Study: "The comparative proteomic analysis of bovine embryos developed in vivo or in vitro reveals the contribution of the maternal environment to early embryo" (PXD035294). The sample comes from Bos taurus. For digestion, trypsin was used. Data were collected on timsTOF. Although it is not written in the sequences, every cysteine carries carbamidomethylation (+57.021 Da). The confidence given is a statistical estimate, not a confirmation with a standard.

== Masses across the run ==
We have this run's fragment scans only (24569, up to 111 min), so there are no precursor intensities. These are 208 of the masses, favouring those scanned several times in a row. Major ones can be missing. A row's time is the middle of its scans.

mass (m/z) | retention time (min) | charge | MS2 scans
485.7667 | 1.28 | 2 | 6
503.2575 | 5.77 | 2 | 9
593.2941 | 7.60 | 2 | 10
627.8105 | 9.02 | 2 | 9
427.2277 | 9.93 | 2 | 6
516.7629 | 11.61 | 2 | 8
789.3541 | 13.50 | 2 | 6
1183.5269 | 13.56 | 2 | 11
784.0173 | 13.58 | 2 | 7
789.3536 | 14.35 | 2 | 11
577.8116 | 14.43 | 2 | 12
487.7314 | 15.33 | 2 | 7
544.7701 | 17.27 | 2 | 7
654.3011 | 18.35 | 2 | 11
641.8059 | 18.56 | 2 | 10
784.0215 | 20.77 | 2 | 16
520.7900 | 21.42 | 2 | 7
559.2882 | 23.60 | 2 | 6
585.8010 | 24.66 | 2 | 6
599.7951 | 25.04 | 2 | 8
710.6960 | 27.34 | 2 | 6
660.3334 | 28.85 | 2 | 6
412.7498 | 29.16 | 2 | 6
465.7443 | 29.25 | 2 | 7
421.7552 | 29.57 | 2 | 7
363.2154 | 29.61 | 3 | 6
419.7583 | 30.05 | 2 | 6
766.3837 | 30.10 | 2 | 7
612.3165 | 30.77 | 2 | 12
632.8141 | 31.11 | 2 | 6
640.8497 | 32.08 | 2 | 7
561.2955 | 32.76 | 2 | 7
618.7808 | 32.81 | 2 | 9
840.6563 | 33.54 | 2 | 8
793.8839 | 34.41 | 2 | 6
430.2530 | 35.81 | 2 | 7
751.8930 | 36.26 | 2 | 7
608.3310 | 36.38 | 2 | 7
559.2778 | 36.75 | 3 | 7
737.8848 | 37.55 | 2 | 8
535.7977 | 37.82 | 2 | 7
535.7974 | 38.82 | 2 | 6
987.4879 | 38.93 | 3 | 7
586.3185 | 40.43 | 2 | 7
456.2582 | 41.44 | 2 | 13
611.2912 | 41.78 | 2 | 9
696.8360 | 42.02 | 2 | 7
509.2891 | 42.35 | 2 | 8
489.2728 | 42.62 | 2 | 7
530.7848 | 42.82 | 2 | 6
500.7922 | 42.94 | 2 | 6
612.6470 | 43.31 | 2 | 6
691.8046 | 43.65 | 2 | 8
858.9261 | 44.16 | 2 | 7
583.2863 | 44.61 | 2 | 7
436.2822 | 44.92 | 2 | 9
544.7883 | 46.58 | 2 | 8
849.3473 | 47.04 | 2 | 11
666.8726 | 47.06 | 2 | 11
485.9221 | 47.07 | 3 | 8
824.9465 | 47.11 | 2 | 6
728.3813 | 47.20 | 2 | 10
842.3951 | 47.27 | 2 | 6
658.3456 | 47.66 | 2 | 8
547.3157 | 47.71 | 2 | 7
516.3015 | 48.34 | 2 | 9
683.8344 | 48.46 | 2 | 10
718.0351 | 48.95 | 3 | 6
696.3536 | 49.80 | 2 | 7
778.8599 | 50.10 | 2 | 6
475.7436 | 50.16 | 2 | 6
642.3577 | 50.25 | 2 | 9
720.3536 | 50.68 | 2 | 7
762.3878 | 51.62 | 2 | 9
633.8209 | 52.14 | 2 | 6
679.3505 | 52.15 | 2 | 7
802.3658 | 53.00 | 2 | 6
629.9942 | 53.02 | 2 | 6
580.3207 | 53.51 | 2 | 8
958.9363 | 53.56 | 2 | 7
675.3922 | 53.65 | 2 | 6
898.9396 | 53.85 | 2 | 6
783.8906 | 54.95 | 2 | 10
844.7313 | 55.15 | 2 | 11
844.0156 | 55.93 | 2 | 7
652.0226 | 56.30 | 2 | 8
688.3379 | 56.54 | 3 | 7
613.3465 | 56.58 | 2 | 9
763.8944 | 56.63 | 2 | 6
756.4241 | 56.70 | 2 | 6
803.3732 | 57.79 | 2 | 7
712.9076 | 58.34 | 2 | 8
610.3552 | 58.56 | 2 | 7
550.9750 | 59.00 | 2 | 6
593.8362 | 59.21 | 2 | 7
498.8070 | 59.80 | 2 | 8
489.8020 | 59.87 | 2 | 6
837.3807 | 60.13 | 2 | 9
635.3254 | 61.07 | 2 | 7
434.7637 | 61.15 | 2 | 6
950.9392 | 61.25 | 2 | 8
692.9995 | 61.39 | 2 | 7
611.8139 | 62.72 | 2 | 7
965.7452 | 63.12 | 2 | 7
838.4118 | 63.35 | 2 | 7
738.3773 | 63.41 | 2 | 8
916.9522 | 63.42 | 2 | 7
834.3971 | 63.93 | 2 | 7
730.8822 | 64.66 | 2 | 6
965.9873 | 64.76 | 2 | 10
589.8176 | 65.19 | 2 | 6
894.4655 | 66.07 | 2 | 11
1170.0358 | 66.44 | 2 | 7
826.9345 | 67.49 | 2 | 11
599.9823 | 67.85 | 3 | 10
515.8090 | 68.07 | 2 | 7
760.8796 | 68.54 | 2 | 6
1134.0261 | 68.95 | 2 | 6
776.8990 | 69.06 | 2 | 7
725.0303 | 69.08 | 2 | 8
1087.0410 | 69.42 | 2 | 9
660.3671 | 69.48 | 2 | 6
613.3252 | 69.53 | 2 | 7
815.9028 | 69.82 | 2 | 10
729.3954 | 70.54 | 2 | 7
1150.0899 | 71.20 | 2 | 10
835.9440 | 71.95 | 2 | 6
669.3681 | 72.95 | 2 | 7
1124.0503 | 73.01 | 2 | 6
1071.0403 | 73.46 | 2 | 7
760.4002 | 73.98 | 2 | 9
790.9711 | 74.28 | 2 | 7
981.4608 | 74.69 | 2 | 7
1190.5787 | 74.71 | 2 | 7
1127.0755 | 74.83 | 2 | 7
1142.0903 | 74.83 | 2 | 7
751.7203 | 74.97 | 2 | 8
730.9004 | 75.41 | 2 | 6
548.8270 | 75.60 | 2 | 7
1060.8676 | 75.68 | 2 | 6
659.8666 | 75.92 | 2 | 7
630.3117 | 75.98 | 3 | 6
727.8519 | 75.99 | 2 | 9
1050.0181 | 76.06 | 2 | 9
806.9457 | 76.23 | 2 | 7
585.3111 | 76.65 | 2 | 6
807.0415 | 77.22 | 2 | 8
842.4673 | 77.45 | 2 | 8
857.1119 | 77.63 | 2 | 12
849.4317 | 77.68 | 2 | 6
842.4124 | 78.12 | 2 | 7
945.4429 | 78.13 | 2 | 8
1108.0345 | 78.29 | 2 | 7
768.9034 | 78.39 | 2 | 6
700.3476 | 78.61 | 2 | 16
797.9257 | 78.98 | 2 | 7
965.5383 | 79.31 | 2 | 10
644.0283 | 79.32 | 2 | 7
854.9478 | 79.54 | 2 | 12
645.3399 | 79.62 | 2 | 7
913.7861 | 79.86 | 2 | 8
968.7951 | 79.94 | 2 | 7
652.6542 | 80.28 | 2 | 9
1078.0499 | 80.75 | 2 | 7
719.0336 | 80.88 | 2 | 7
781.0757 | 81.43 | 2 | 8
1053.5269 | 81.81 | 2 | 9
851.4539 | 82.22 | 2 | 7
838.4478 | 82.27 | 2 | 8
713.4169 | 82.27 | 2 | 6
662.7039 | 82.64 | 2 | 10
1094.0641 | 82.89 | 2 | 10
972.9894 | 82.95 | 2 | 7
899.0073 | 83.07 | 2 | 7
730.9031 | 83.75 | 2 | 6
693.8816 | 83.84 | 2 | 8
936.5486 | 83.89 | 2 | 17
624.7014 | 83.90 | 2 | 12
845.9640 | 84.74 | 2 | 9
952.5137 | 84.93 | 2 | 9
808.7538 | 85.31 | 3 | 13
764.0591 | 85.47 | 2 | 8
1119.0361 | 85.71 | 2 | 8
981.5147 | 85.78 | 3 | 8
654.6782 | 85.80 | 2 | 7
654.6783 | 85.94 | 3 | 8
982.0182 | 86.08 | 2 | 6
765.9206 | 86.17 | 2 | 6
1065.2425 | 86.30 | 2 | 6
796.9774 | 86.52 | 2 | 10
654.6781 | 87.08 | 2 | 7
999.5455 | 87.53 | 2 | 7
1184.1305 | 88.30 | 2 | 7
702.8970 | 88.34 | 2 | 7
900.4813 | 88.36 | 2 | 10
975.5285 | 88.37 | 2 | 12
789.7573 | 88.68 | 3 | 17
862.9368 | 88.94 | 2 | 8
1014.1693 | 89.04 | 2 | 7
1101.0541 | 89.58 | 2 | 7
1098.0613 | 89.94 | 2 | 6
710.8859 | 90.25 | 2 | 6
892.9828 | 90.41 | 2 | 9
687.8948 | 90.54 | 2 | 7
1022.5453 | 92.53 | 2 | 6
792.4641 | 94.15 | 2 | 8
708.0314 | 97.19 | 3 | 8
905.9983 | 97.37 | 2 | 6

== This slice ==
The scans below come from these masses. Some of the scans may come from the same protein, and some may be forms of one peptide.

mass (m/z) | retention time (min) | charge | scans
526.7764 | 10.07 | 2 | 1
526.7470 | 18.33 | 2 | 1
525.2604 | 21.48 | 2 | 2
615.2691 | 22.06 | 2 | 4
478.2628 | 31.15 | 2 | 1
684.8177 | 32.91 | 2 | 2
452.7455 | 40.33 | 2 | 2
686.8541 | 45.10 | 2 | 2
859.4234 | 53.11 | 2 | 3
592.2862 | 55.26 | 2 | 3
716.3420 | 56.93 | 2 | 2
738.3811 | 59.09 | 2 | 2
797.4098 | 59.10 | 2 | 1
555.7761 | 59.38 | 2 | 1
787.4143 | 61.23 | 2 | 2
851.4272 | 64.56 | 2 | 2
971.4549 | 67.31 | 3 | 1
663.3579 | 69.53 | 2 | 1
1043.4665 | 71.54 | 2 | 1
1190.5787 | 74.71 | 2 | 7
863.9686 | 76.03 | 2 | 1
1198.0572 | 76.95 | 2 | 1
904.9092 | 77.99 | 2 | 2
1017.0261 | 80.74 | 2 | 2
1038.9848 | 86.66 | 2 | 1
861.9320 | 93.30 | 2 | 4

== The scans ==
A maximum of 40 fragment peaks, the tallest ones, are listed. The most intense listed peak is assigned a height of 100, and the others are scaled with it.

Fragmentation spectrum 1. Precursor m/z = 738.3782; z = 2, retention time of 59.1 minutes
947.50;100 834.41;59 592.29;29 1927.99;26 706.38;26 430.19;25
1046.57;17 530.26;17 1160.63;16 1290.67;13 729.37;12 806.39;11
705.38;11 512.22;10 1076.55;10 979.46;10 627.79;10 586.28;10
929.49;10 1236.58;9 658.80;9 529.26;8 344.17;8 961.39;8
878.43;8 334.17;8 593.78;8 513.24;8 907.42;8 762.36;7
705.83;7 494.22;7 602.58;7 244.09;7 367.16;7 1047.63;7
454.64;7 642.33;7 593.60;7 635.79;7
Proposed sequence: SVDQVLELSAEASK
Assignment confidence: 0.90
Peak identities: int(DQ) 244.09 | b4 430.19 | b5 529.26 | y6 592.29 | b6 642.33 | y7 705.38 | prec-H2O 2+ 729.37 | y8 834.41 | y9-H2O 929.49 | y9 947.50 | y10 1046.57

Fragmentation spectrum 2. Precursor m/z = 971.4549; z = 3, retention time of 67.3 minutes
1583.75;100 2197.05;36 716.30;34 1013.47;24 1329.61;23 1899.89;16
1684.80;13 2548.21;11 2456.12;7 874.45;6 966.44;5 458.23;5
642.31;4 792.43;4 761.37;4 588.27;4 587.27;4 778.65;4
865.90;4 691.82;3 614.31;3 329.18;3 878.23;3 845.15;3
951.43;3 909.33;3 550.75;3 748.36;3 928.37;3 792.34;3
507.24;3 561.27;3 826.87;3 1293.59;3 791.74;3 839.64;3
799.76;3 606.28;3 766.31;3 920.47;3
Proposed sequence: SQLEEEPSISQTPPDPESSLSGELNNK
Assignment confidence: 0.90
Peak identities: b3 329.18 | b4 458.23 | b5 587.27 | int(PSISQT) 614.31 | b6 716.30 | y7 761.37 | y8 874.45 | b9 1013.47 | b12 1329.61 | y15 1583.75 | y16 1684.80 | y18 1899.89 | y21 2197.05

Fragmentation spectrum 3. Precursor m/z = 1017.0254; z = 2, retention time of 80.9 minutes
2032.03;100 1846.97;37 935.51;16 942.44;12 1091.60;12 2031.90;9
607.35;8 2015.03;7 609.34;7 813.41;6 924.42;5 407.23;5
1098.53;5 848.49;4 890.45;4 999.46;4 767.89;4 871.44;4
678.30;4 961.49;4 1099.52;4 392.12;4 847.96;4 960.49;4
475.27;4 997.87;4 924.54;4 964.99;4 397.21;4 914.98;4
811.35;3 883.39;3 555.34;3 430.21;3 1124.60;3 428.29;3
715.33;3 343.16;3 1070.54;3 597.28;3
Proposed sequence: GEPISTEDLGVSGALTVLM[Oxidation]K
Assignment confidence: 0.90
Peak identities: b4 397.21 | y3 407.23 | y5 607.35 | b8-H2O 811.35 | y8 848.49 | y18-H2O 2+ 914.98 | b9-H2O 924.42 | y9 935.51 | b9 942.44 | b10 999.46 | a11 1070.54 | y11 1091.60 | b11 1098.53 | y18 1846.97

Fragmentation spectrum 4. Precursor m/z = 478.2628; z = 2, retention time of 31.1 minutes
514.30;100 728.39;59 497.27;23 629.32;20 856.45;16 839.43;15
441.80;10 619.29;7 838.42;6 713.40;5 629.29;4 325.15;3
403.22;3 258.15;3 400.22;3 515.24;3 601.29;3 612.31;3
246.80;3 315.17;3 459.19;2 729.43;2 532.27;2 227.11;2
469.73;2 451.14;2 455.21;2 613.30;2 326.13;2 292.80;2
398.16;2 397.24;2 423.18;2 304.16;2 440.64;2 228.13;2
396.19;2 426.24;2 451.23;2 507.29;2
Proposed sequence: VQVDPLER
Assignment confidence: 0.99
Peak identities: b2 228.13 | y2 304.16 | y5 2+ 315.17 | y3-NH3 400.22 | int(DPLE) 455.21 | y4-NH3 497.27 | y4 514.30 | y5 629.32 | y6 728.39 | y7-NH3 839.43 | y7 856.45

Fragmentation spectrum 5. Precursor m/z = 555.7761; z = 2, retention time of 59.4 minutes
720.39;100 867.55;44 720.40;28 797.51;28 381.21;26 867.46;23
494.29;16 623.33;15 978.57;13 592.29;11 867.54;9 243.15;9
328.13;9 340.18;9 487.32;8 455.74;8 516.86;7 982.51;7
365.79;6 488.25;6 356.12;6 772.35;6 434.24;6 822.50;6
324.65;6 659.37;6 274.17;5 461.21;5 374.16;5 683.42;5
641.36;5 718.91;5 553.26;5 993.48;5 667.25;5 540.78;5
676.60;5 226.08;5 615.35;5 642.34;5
Proposed sequence: ENFPEIFSK
Assignment confidence: 0.99
Peak identities: b2-H2O 226.08 | int(PEI) 340.18 | y3 381.21 | y7 2+ 434.24 | y4 494.29 | y5 623.33 | y6 720.39 | y7 867.46

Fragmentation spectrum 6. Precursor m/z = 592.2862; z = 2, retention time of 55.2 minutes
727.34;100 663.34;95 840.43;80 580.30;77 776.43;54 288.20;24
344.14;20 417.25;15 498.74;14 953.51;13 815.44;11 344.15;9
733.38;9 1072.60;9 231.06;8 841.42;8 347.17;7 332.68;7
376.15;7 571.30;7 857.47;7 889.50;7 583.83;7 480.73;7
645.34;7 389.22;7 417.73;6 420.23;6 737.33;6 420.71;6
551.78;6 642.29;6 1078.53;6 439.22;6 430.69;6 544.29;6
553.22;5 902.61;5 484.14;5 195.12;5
Proposed sequence: DDIIM[Oxidation]YEIR
Assignment confidence: 0.99
Peak identities: b2 231.06 | y2 288.20 | b3 344.15 | y3 417.25 | y6 2+ 420.71 | b4-H2O 439.22 | y4 580.30 | y5-CH4SO 663.34 | y5 727.34 | y6-CH4SO 776.43 | y6 840.43 | y7 953.51

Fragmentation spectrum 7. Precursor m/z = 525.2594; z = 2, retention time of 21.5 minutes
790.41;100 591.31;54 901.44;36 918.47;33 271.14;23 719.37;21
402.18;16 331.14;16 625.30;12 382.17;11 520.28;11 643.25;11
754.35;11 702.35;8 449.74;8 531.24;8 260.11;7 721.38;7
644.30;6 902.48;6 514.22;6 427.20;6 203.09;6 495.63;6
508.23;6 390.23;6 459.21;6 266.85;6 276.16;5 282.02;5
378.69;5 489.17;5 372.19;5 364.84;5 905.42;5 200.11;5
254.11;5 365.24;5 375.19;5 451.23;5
Proposed sequence: MQAQAMIEK
Assignment confidence: 0.99
Peak identities: b2 260.11 | int(AQA) 271.14 | y2 276.16 | b3 331.14 | int(AQAM) 402.18 | y8-NH3 2+ 451.23 | b4 459.21 | y4 520.28 | y5 591.31 | y6-NH3 702.35 | y6 719.37 | y7 790.41 | y8-NH3 901.44 | y8 918.47

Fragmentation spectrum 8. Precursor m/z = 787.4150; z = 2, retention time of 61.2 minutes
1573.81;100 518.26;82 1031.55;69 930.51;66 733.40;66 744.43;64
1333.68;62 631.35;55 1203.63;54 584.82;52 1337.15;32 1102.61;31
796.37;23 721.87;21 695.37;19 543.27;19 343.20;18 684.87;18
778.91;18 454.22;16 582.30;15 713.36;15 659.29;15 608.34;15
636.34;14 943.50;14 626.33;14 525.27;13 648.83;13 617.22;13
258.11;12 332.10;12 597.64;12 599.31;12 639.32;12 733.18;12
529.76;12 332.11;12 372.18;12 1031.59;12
Proposed sequence: LQETATWLLSQQR
Assignment confidence: 0.99
Peak identities: int(QE) 258.11 | a3 343.20 | b4-H2O 454.22 | y4 518.26 | b5-H2O 525.27 | b5 543.27 | y5 631.35 | y12-H2O 2+ 721.87 | y6 744.43 | prec-NH3 2+ 778.91 | y7 930.51 | b8 943.50 | y8 1031.55 | y9 1102.61 | y10 1203.63

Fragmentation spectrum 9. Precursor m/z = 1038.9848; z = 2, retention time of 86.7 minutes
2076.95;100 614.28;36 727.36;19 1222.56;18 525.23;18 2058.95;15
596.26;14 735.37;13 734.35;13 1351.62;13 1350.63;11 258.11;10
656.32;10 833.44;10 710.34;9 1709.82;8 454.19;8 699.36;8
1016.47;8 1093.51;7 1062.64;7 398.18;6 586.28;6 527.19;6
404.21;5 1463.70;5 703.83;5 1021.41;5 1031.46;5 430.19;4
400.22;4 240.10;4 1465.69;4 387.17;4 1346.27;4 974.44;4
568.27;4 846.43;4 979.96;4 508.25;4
Proposed sequence: EQVDAALGAEEMVETLTDR
Assignment confidence: 0.90
Peak identities: b2-H2O 240.10 | b2 258.11 | b4-H2O 454.19 | b5-H2O 525.23 | a6 586.28 | b6-H2O 596.26 | b6 614.28 | a7 699.36 | b7-NH3 710.34 | b7 727.36 | y6 734.35 | y7 833.44 | y9 1093.51 | y10 1222.56 | y12 1350.63 | y12 iso1 1351.62 | y13 1463.70 | prec 2076.95

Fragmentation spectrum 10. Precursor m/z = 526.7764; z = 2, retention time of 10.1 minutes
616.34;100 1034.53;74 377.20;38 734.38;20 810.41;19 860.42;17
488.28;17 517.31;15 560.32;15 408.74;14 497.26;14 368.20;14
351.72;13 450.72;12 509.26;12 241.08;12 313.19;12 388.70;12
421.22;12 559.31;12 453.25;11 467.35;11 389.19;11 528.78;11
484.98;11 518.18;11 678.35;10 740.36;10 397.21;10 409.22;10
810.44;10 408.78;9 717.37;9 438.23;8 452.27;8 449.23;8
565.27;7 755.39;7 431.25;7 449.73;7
Proposed sequence: ELGHGALAER
Assignment confidence: 0.99
Peak identities: int(GALA) 313.19 | y7-H2O 2+ 368.20 | y7 2+ 377.20 | y9-H2O 2+ 453.25 | y4 488.28 | y5 559.31 | b6 565.27 | y6 616.34 | b7 678.35 | y8 810.41 | b9-H2O 860.42

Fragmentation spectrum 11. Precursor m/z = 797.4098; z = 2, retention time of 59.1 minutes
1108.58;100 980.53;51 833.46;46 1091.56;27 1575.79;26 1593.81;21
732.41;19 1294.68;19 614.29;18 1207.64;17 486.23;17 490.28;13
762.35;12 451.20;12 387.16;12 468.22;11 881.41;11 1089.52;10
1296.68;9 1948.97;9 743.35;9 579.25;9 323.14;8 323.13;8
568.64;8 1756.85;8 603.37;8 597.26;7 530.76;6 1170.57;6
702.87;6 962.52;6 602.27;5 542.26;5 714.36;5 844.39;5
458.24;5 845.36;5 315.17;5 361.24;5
Proposed sequence: GGGQSVQFTEIETLK
Assignment confidence: 0.99
Peak identities: y3 361.24 | b5 387.16 | a6 458.24 | b6-H2O 468.22 | b6 486.23 | y4 490.28 | b7-NH3 597.26 | y5 603.37 | b7 614.29 | y12-H2O 2+ 702.87 | y6 732.41 | b8-H2O 743.35 | y7 833.46 | b9-H2O 844.39 | b9-NH3 845.36 | y8-H2O 962.52 | y8 980.53 | y9-NH3 1091.56 | y9 1108.58 | y10 1207.64 | y11 1294.68 | prec 1593.81

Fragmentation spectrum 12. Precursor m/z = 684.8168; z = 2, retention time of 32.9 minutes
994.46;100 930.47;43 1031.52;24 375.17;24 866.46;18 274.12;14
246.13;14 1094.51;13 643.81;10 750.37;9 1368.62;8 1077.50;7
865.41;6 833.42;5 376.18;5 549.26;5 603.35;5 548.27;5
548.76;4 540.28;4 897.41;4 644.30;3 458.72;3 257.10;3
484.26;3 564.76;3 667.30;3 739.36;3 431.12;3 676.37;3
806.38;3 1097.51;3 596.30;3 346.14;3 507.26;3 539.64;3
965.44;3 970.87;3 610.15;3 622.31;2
Proposed sequence: CLTPM[Oxidation]M[Oxidation]SEVIR
Assignment confidence: 0.99
Peak identities: a2 246.13 | b2 274.12 | b3 375.17 | y9 2+ 548.27 | y5 603.35 | y6 750.37 | y7-CH4SO 833.42 | y7 897.41 | y8-CH4SO 930.47 | y8 994.46 | y9-CH4SO 1031.52 | y9-H2O 1077.50

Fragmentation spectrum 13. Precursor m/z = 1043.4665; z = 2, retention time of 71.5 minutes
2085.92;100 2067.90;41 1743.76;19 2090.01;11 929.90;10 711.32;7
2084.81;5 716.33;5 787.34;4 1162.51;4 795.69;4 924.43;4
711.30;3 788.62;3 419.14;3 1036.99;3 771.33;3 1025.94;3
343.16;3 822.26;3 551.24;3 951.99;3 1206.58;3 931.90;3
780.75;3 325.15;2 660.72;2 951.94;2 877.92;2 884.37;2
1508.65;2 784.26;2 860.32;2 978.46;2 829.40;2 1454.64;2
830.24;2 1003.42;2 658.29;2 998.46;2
Proposed sequence: QVDPEFADM[Oxidation]INVQEFCK
Assignment confidence: 0.90
Peak identities: b3-H2O 325.15 | b3 343.16 | y5 711.32 | b6 716.33 | b8-H2O 884.37 | y7 924.43 | y15 2+ 929.90 | b10 1162.51 | y14 1743.76

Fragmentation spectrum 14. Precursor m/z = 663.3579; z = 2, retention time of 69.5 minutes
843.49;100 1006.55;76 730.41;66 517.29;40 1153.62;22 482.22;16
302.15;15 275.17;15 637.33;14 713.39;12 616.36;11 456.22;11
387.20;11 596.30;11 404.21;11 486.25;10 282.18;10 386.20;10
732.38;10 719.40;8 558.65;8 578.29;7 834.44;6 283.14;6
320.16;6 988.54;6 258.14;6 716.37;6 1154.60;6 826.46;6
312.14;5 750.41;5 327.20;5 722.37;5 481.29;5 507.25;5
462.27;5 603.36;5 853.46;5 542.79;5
Proposed sequence: ATFYLNVLEQK
Assignment confidence: 0.99
Peak identities: y2-NH3 258.14 | y2 275.17 | b3-H2O 302.15 | b3 320.16 | int(LNV) 327.20 | y3-H2O 386.20 | y3 404.21 | y4 517.29 | b5-H2O 578.29 | b5 596.30 | y5 616.36 | y6-NH3 713.39 | y6 730.41 | y7-NH3 826.46 | y7 843.49 | y8-H2O 988.54 | y8 1006.55 | y9 1153.62

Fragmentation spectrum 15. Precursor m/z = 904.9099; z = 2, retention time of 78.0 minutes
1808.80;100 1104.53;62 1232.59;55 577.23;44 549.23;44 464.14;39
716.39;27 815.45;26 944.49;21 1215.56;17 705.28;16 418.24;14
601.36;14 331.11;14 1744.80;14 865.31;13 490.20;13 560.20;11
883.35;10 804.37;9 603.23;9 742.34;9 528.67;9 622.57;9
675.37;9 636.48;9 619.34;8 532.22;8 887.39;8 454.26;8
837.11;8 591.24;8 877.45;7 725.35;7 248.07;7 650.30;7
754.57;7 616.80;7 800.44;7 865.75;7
Proposed sequence: NSM[Oxidation]DIQCEVDALLER
Assignment confidence: 0.99
Peak identities: b3-H2O 331.11 | b4 464.14 | a5 549.23 | b5-NH3 560.20 | b5 577.23 | y5 601.36 | y10 2+ 616.80 | b6 705.28 | y6 716.39 | y13 2+ 804.37 | y7 815.45 | b7 865.31 | y8 944.49 | y9 1104.53 | y10-NH3 1215.56 | y10 1232.59 | prec 1808.80

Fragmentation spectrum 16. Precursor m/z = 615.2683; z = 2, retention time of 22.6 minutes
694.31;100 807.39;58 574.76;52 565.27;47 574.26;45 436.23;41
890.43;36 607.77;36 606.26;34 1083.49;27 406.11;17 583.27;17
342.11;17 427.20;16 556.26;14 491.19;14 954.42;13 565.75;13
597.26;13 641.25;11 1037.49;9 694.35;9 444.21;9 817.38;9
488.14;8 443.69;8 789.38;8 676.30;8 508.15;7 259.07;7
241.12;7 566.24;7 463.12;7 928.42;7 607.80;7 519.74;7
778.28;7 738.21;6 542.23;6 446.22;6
Proposed sequence: QM[Oxidation]M[Oxidation]IEEFNR
Assignment confidence: 0.99
Peak identities: b2-NH3 259.07 | b3-NH3 406.11 | y3 436.23 | y8-H2O 2+ 542.23 | y4 565.27 | prec-CH4SO 2+ 583.27 | prec-H2O 2+ 606.26 | y5-H2O 676.30 | y5 694.31 | y6-H2O 789.38 | y6 807.39 | y7-CH4SO 890.43 | y7 954.42

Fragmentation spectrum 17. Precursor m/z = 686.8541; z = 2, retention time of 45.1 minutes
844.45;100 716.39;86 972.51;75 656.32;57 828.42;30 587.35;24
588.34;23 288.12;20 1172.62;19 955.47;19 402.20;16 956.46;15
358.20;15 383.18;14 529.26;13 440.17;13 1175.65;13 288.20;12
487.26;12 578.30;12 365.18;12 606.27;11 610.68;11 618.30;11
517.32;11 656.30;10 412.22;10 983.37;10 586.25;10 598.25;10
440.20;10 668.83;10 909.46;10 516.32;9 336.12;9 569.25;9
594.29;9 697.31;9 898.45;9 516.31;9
Proposed sequence: AESLQQEAEVLR
Assignment confidence: 0.99
Peak identities: b3 288.12 | y2 288.20 | y4 516.32 | b5 529.26 | y10-NH3 2+ 578.30 | y5 587.35 | y6 716.39 | y7 844.45 | y8-NH3 955.47 | y8 972.51 | y10 1172.62

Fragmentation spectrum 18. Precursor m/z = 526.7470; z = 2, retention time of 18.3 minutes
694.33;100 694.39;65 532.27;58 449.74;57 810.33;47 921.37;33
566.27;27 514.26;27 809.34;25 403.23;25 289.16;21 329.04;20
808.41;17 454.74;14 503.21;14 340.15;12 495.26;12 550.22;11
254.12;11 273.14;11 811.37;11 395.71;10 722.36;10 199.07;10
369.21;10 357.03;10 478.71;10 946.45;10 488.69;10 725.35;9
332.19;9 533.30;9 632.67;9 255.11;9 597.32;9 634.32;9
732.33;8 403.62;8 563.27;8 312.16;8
Proposed sequence: EDLYEAANK
Assignment confidence: 0.99
Peak identities: y3 332.19 | b3-H2O 340.15 | y7-H2O 2+ 395.71 | y4 403.23 | b4-H2O 503.21 | y5-H2O 514.26 | y5 532.27 | y7 808.41

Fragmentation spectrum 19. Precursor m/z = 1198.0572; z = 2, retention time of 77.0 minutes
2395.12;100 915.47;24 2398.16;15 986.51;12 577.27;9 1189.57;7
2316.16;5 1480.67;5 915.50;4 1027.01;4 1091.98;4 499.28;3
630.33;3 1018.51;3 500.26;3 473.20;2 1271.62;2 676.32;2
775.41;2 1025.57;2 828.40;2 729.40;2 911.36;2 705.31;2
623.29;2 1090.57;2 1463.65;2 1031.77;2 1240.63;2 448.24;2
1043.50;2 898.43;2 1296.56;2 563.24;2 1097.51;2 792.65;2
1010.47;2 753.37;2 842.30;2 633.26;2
Proposed sequence: LVATDGAFSM[Oxidation]DGDIAPLQEICR
Assignment confidence: 0.90
Peak identities: y3 448.24 | y4 577.27 | b8 775.41 | y7-NH3 898.43 | y7 915.47 | y8 986.51 | y20 2+ 1091.98 | prec-NH3 2+ 1189.57 | y11 1271.62 | b13 1296.56 | b15 1480.67 | prec 2395.12

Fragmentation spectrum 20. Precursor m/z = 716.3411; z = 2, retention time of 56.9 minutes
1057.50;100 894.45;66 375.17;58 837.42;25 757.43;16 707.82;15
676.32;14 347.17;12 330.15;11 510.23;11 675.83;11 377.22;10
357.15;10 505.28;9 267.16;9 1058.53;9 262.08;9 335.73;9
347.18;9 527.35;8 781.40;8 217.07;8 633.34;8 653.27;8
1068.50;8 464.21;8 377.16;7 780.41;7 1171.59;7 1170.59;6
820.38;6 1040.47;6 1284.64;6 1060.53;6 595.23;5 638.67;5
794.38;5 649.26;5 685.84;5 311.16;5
Proposed sequence: M[Oxidation]NIYGGFQQMVK
Assignment confidence: 0.99
Peak identities: b2 262.08 | a3 347.17 | b3-H2O 357.15 | b3 375.17 | y3 377.22 | y4 505.28 | y5 633.34 | prec-NH3 2+ 707.82 | y6 780.41 | y7 837.42 | y8 894.45 | y9-NH3 1040.47 | y9 1057.50 | y10 1170.59 | y10 iso1 1171.59 | y11 1284.64

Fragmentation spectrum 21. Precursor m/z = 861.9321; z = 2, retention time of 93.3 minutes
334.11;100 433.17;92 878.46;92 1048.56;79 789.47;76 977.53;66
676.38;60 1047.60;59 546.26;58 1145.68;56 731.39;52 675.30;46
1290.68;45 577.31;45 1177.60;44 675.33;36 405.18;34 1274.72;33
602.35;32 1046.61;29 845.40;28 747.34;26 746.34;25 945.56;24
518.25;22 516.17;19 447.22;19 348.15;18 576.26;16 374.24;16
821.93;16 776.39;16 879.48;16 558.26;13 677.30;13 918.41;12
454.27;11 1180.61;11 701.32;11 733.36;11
Proposed sequence: ADM[Oxidation]VIEAVFEDLNLK
Assignment confidence: 0.99
Peak identities: b3 334.11 | y3 374.24 | a4 405.18 | b4 433.17 | int(EAVF) 447.22 | b5 546.26 | y5 602.35 | b6 675.30 | y6 731.39 | b7 746.34 | b8 845.40 | y7 878.46 | y8 977.53 | y9 1048.56 | y10 1177.60 | y11 1290.68

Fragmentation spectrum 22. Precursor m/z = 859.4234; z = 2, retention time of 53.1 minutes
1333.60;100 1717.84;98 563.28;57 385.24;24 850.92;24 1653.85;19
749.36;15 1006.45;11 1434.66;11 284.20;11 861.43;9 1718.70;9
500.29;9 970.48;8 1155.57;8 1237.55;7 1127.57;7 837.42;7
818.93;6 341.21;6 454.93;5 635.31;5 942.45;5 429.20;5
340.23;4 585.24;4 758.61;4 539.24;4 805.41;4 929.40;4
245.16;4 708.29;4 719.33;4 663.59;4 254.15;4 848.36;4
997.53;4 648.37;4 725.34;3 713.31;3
Proposed sequence: LLGTPTEEQWPAM[Oxidation]TK
Assignment confidence: 0.90
Peak identities: b3 284.20 | b4 385.24 | int(TPTE) 429.20 | y5 563.28 | y6 749.36 | prec-NH3 2+ 850.92 | y8 1006.45 | a10 1127.57 | b10 1155.57 | y11 1333.60 | y12 1434.66 | prec 1717.84

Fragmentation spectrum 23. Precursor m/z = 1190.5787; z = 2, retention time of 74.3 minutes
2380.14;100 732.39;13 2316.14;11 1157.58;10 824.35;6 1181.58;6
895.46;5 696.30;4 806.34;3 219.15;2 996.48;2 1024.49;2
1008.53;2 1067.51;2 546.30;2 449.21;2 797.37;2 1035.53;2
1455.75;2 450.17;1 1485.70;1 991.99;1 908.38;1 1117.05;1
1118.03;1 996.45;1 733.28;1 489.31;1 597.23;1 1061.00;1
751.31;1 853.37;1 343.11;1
Proposed sequence: FVSGSM[Oxidation]AGATAQTFIYPM[Oxidation]EVLK
Assignment confidence: 0.90
Peak identities: b7 696.30 | y6 732.39 | b9-H2O 806.34 | b9 824.35 | y7 895.46 | b11 996.45 | y8 1008.53 | y20 2+ 1067.51 | y21 2+ 1117.05 | prec-H2O 2+ 1181.58 | y12 1455.75 | b15 1485.70 | prec 2380.14

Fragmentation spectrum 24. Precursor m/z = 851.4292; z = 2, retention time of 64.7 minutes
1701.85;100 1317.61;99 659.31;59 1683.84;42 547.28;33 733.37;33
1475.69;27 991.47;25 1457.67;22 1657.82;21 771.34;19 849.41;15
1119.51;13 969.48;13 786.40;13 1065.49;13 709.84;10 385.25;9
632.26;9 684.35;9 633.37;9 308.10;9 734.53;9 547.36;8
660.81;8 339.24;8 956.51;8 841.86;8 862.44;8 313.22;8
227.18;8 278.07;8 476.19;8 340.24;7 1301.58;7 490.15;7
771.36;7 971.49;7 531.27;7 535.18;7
Relative to scan 22, the neutral mass is about 15.99 Da lighter. Recurring here: scan 22's b4. Shifted by that mass: that scan's y5 to 547.28, y6 to 733.37, y11 to 1317.61.
Proposed sequence: LLGTPTEEQWPAMTK
Assignment confidence: 0.90
Peak identities: b2 227.18 | b4 385.25 | y5 547.28 | y11 2+ 659.31 | y12 2+ 709.84 | y6 733.37 | b9 969.48 | y9 1119.51 | y11 1317.61 | y13-H2O 1457.67 | y13 1475.69 | prec 1701.85

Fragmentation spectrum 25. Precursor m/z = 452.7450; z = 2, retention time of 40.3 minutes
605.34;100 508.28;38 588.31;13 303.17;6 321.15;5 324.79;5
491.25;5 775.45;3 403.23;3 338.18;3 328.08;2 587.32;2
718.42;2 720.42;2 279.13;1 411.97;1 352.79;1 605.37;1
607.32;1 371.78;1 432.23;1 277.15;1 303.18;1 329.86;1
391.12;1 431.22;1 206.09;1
Proposed sequence: EGLPGLYR
Assignment confidence: 0.99
Peak identities: int(LY) 277.15 | y5 2+ 303.17 | y2-NH3 321.15 | y2 338.18 | int(PGLY) 431.22 | y4-NH3 491.25 | y4 508.28 | y5-NH3 588.31 | y5 605.34 | y6 718.42 | y7 775.45

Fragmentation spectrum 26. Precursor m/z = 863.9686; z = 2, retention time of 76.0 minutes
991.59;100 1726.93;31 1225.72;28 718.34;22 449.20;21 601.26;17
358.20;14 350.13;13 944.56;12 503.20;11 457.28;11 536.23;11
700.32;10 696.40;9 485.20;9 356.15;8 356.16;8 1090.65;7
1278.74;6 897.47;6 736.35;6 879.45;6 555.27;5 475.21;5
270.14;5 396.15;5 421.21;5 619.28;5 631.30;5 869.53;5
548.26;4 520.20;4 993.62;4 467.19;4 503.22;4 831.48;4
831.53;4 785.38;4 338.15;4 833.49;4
Proposed sequence: DYAVSTVPVVDALHLK
Assignment confidence: 0.90
Peak identities: b3 350.13 | a4 421.21 | b4 449.20 | b5 536.23 | y6 696.40 | b7-H2O 718.34 | b7 736.35 | y9 991.59 | y10 1090.65 | y12 1278.74 | prec 1726.93
Further peaks fit a co-eluting peptide: SAGSAEPLALGAFVVPNK (2+), giving y3 358.20 | y4 457.28 | b6 503.20 | b10 897.47 | y9 944.56 | y12 1225.72

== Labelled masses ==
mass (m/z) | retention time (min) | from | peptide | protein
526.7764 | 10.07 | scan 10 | ELGHGALAER | PNPT1
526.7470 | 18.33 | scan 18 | EDLYEAANK | PTGES2
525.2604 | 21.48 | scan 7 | MQAQAMIEK | SLC25A24
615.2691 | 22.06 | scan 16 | QM[Oxidation]M[Oxidation]IEEFNR | KIF23
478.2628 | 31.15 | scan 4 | VQVDPLER | CHCHD6
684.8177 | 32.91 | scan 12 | CLTPM[Oxidation]M[Oxidation]SEVIR | HADHA
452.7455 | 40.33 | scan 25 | EGLPGLYR | SLC25A24
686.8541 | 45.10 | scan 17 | AESLQQEAEVLR | DCTN1
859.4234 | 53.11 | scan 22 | LLGTPTEEQWPAM[Oxidation]TK | CDK5
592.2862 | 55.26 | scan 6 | DDIIM[Oxidation]YEIR | SAMM50
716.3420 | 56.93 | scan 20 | M[Oxidation]NIYGGFQQMVK | SLC25A24
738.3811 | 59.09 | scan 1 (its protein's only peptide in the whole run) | SVDQVLELSAEASK | HAUS8 (rests on one peptide)
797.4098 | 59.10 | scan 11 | GGGQSVQFTEIETLK | KIF23
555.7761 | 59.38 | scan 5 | ENFPEIFSK | MAGE domain-containing protein (G3MYS0)
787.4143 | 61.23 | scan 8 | LQETATWLLSQQR | C4
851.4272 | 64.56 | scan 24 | LLGTPTEEQWPAMTK | CDK5
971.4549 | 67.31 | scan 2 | SQLEEEPSISQTPPDPESSLSGELNNK | MAGE domain-containing protein (G3MYS0)
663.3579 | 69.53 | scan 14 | ATFYLNVLEQK | COPG1
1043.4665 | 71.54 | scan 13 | QVDPEFADM[Oxidation]INVQEFCK | KIF23
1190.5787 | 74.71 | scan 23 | FVSGSM[Oxidation]AGATAQTFIYPM[Oxidation]EVLK | SLC25A24
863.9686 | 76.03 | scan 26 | DYAVSTVPVVDALHLK | DDAH1
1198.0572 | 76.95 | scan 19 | LVATDGAFSM[Oxidation]DGDIAPLQEICR | GCAT
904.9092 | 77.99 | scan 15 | NSM[Oxidation]DIQCEVDALLER | KIF23
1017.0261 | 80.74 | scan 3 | GEPISTEDLGVSGALTVLM[Oxidation]K | MTHFD1
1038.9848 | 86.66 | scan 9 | EQVDAALGAEEMVETLTDR | DCTN1
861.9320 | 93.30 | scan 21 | ADM[Oxidation]VIEAVFEDLNLK | HADHA

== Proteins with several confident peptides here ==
- Scans 2 and 5: 2 peptides of MAGE domain-containing protein (LOC508073, G3MYS0). These scans cover residues 97-123 and 156-164 of its 348 residues.
- Scans 7, 20, 23 and 25: 4 peptides of Mitochondrial adenyl nucleotide antiporter SLC25A24 (SLC25A24, A5PJZ1). These scans cover residues 232-243, 292-313, 413-421 and 438-445 of its 477 residues.
- Scans 9 and 17: 2 peptides of Dynactin subunit 1 (DCTN1, A0A3Q1LJA4). These scans cover residues 356-367 and 466-484 of its 1314 residues.
- Scans 11, 13, 15 and 16: 4 peptides of Kinesin-like protein (KIF23, A5D7N6). These scans cover residues 159-173, 190-206, 510-518 and 878-892 of its 952 residues.
- Scans 12 and 21: 2 peptides of enoyl-CoA hydratase (HADHA, A0A3Q1NDR1). These scans cover residues 448-462 and 557-567 of its 770 residues.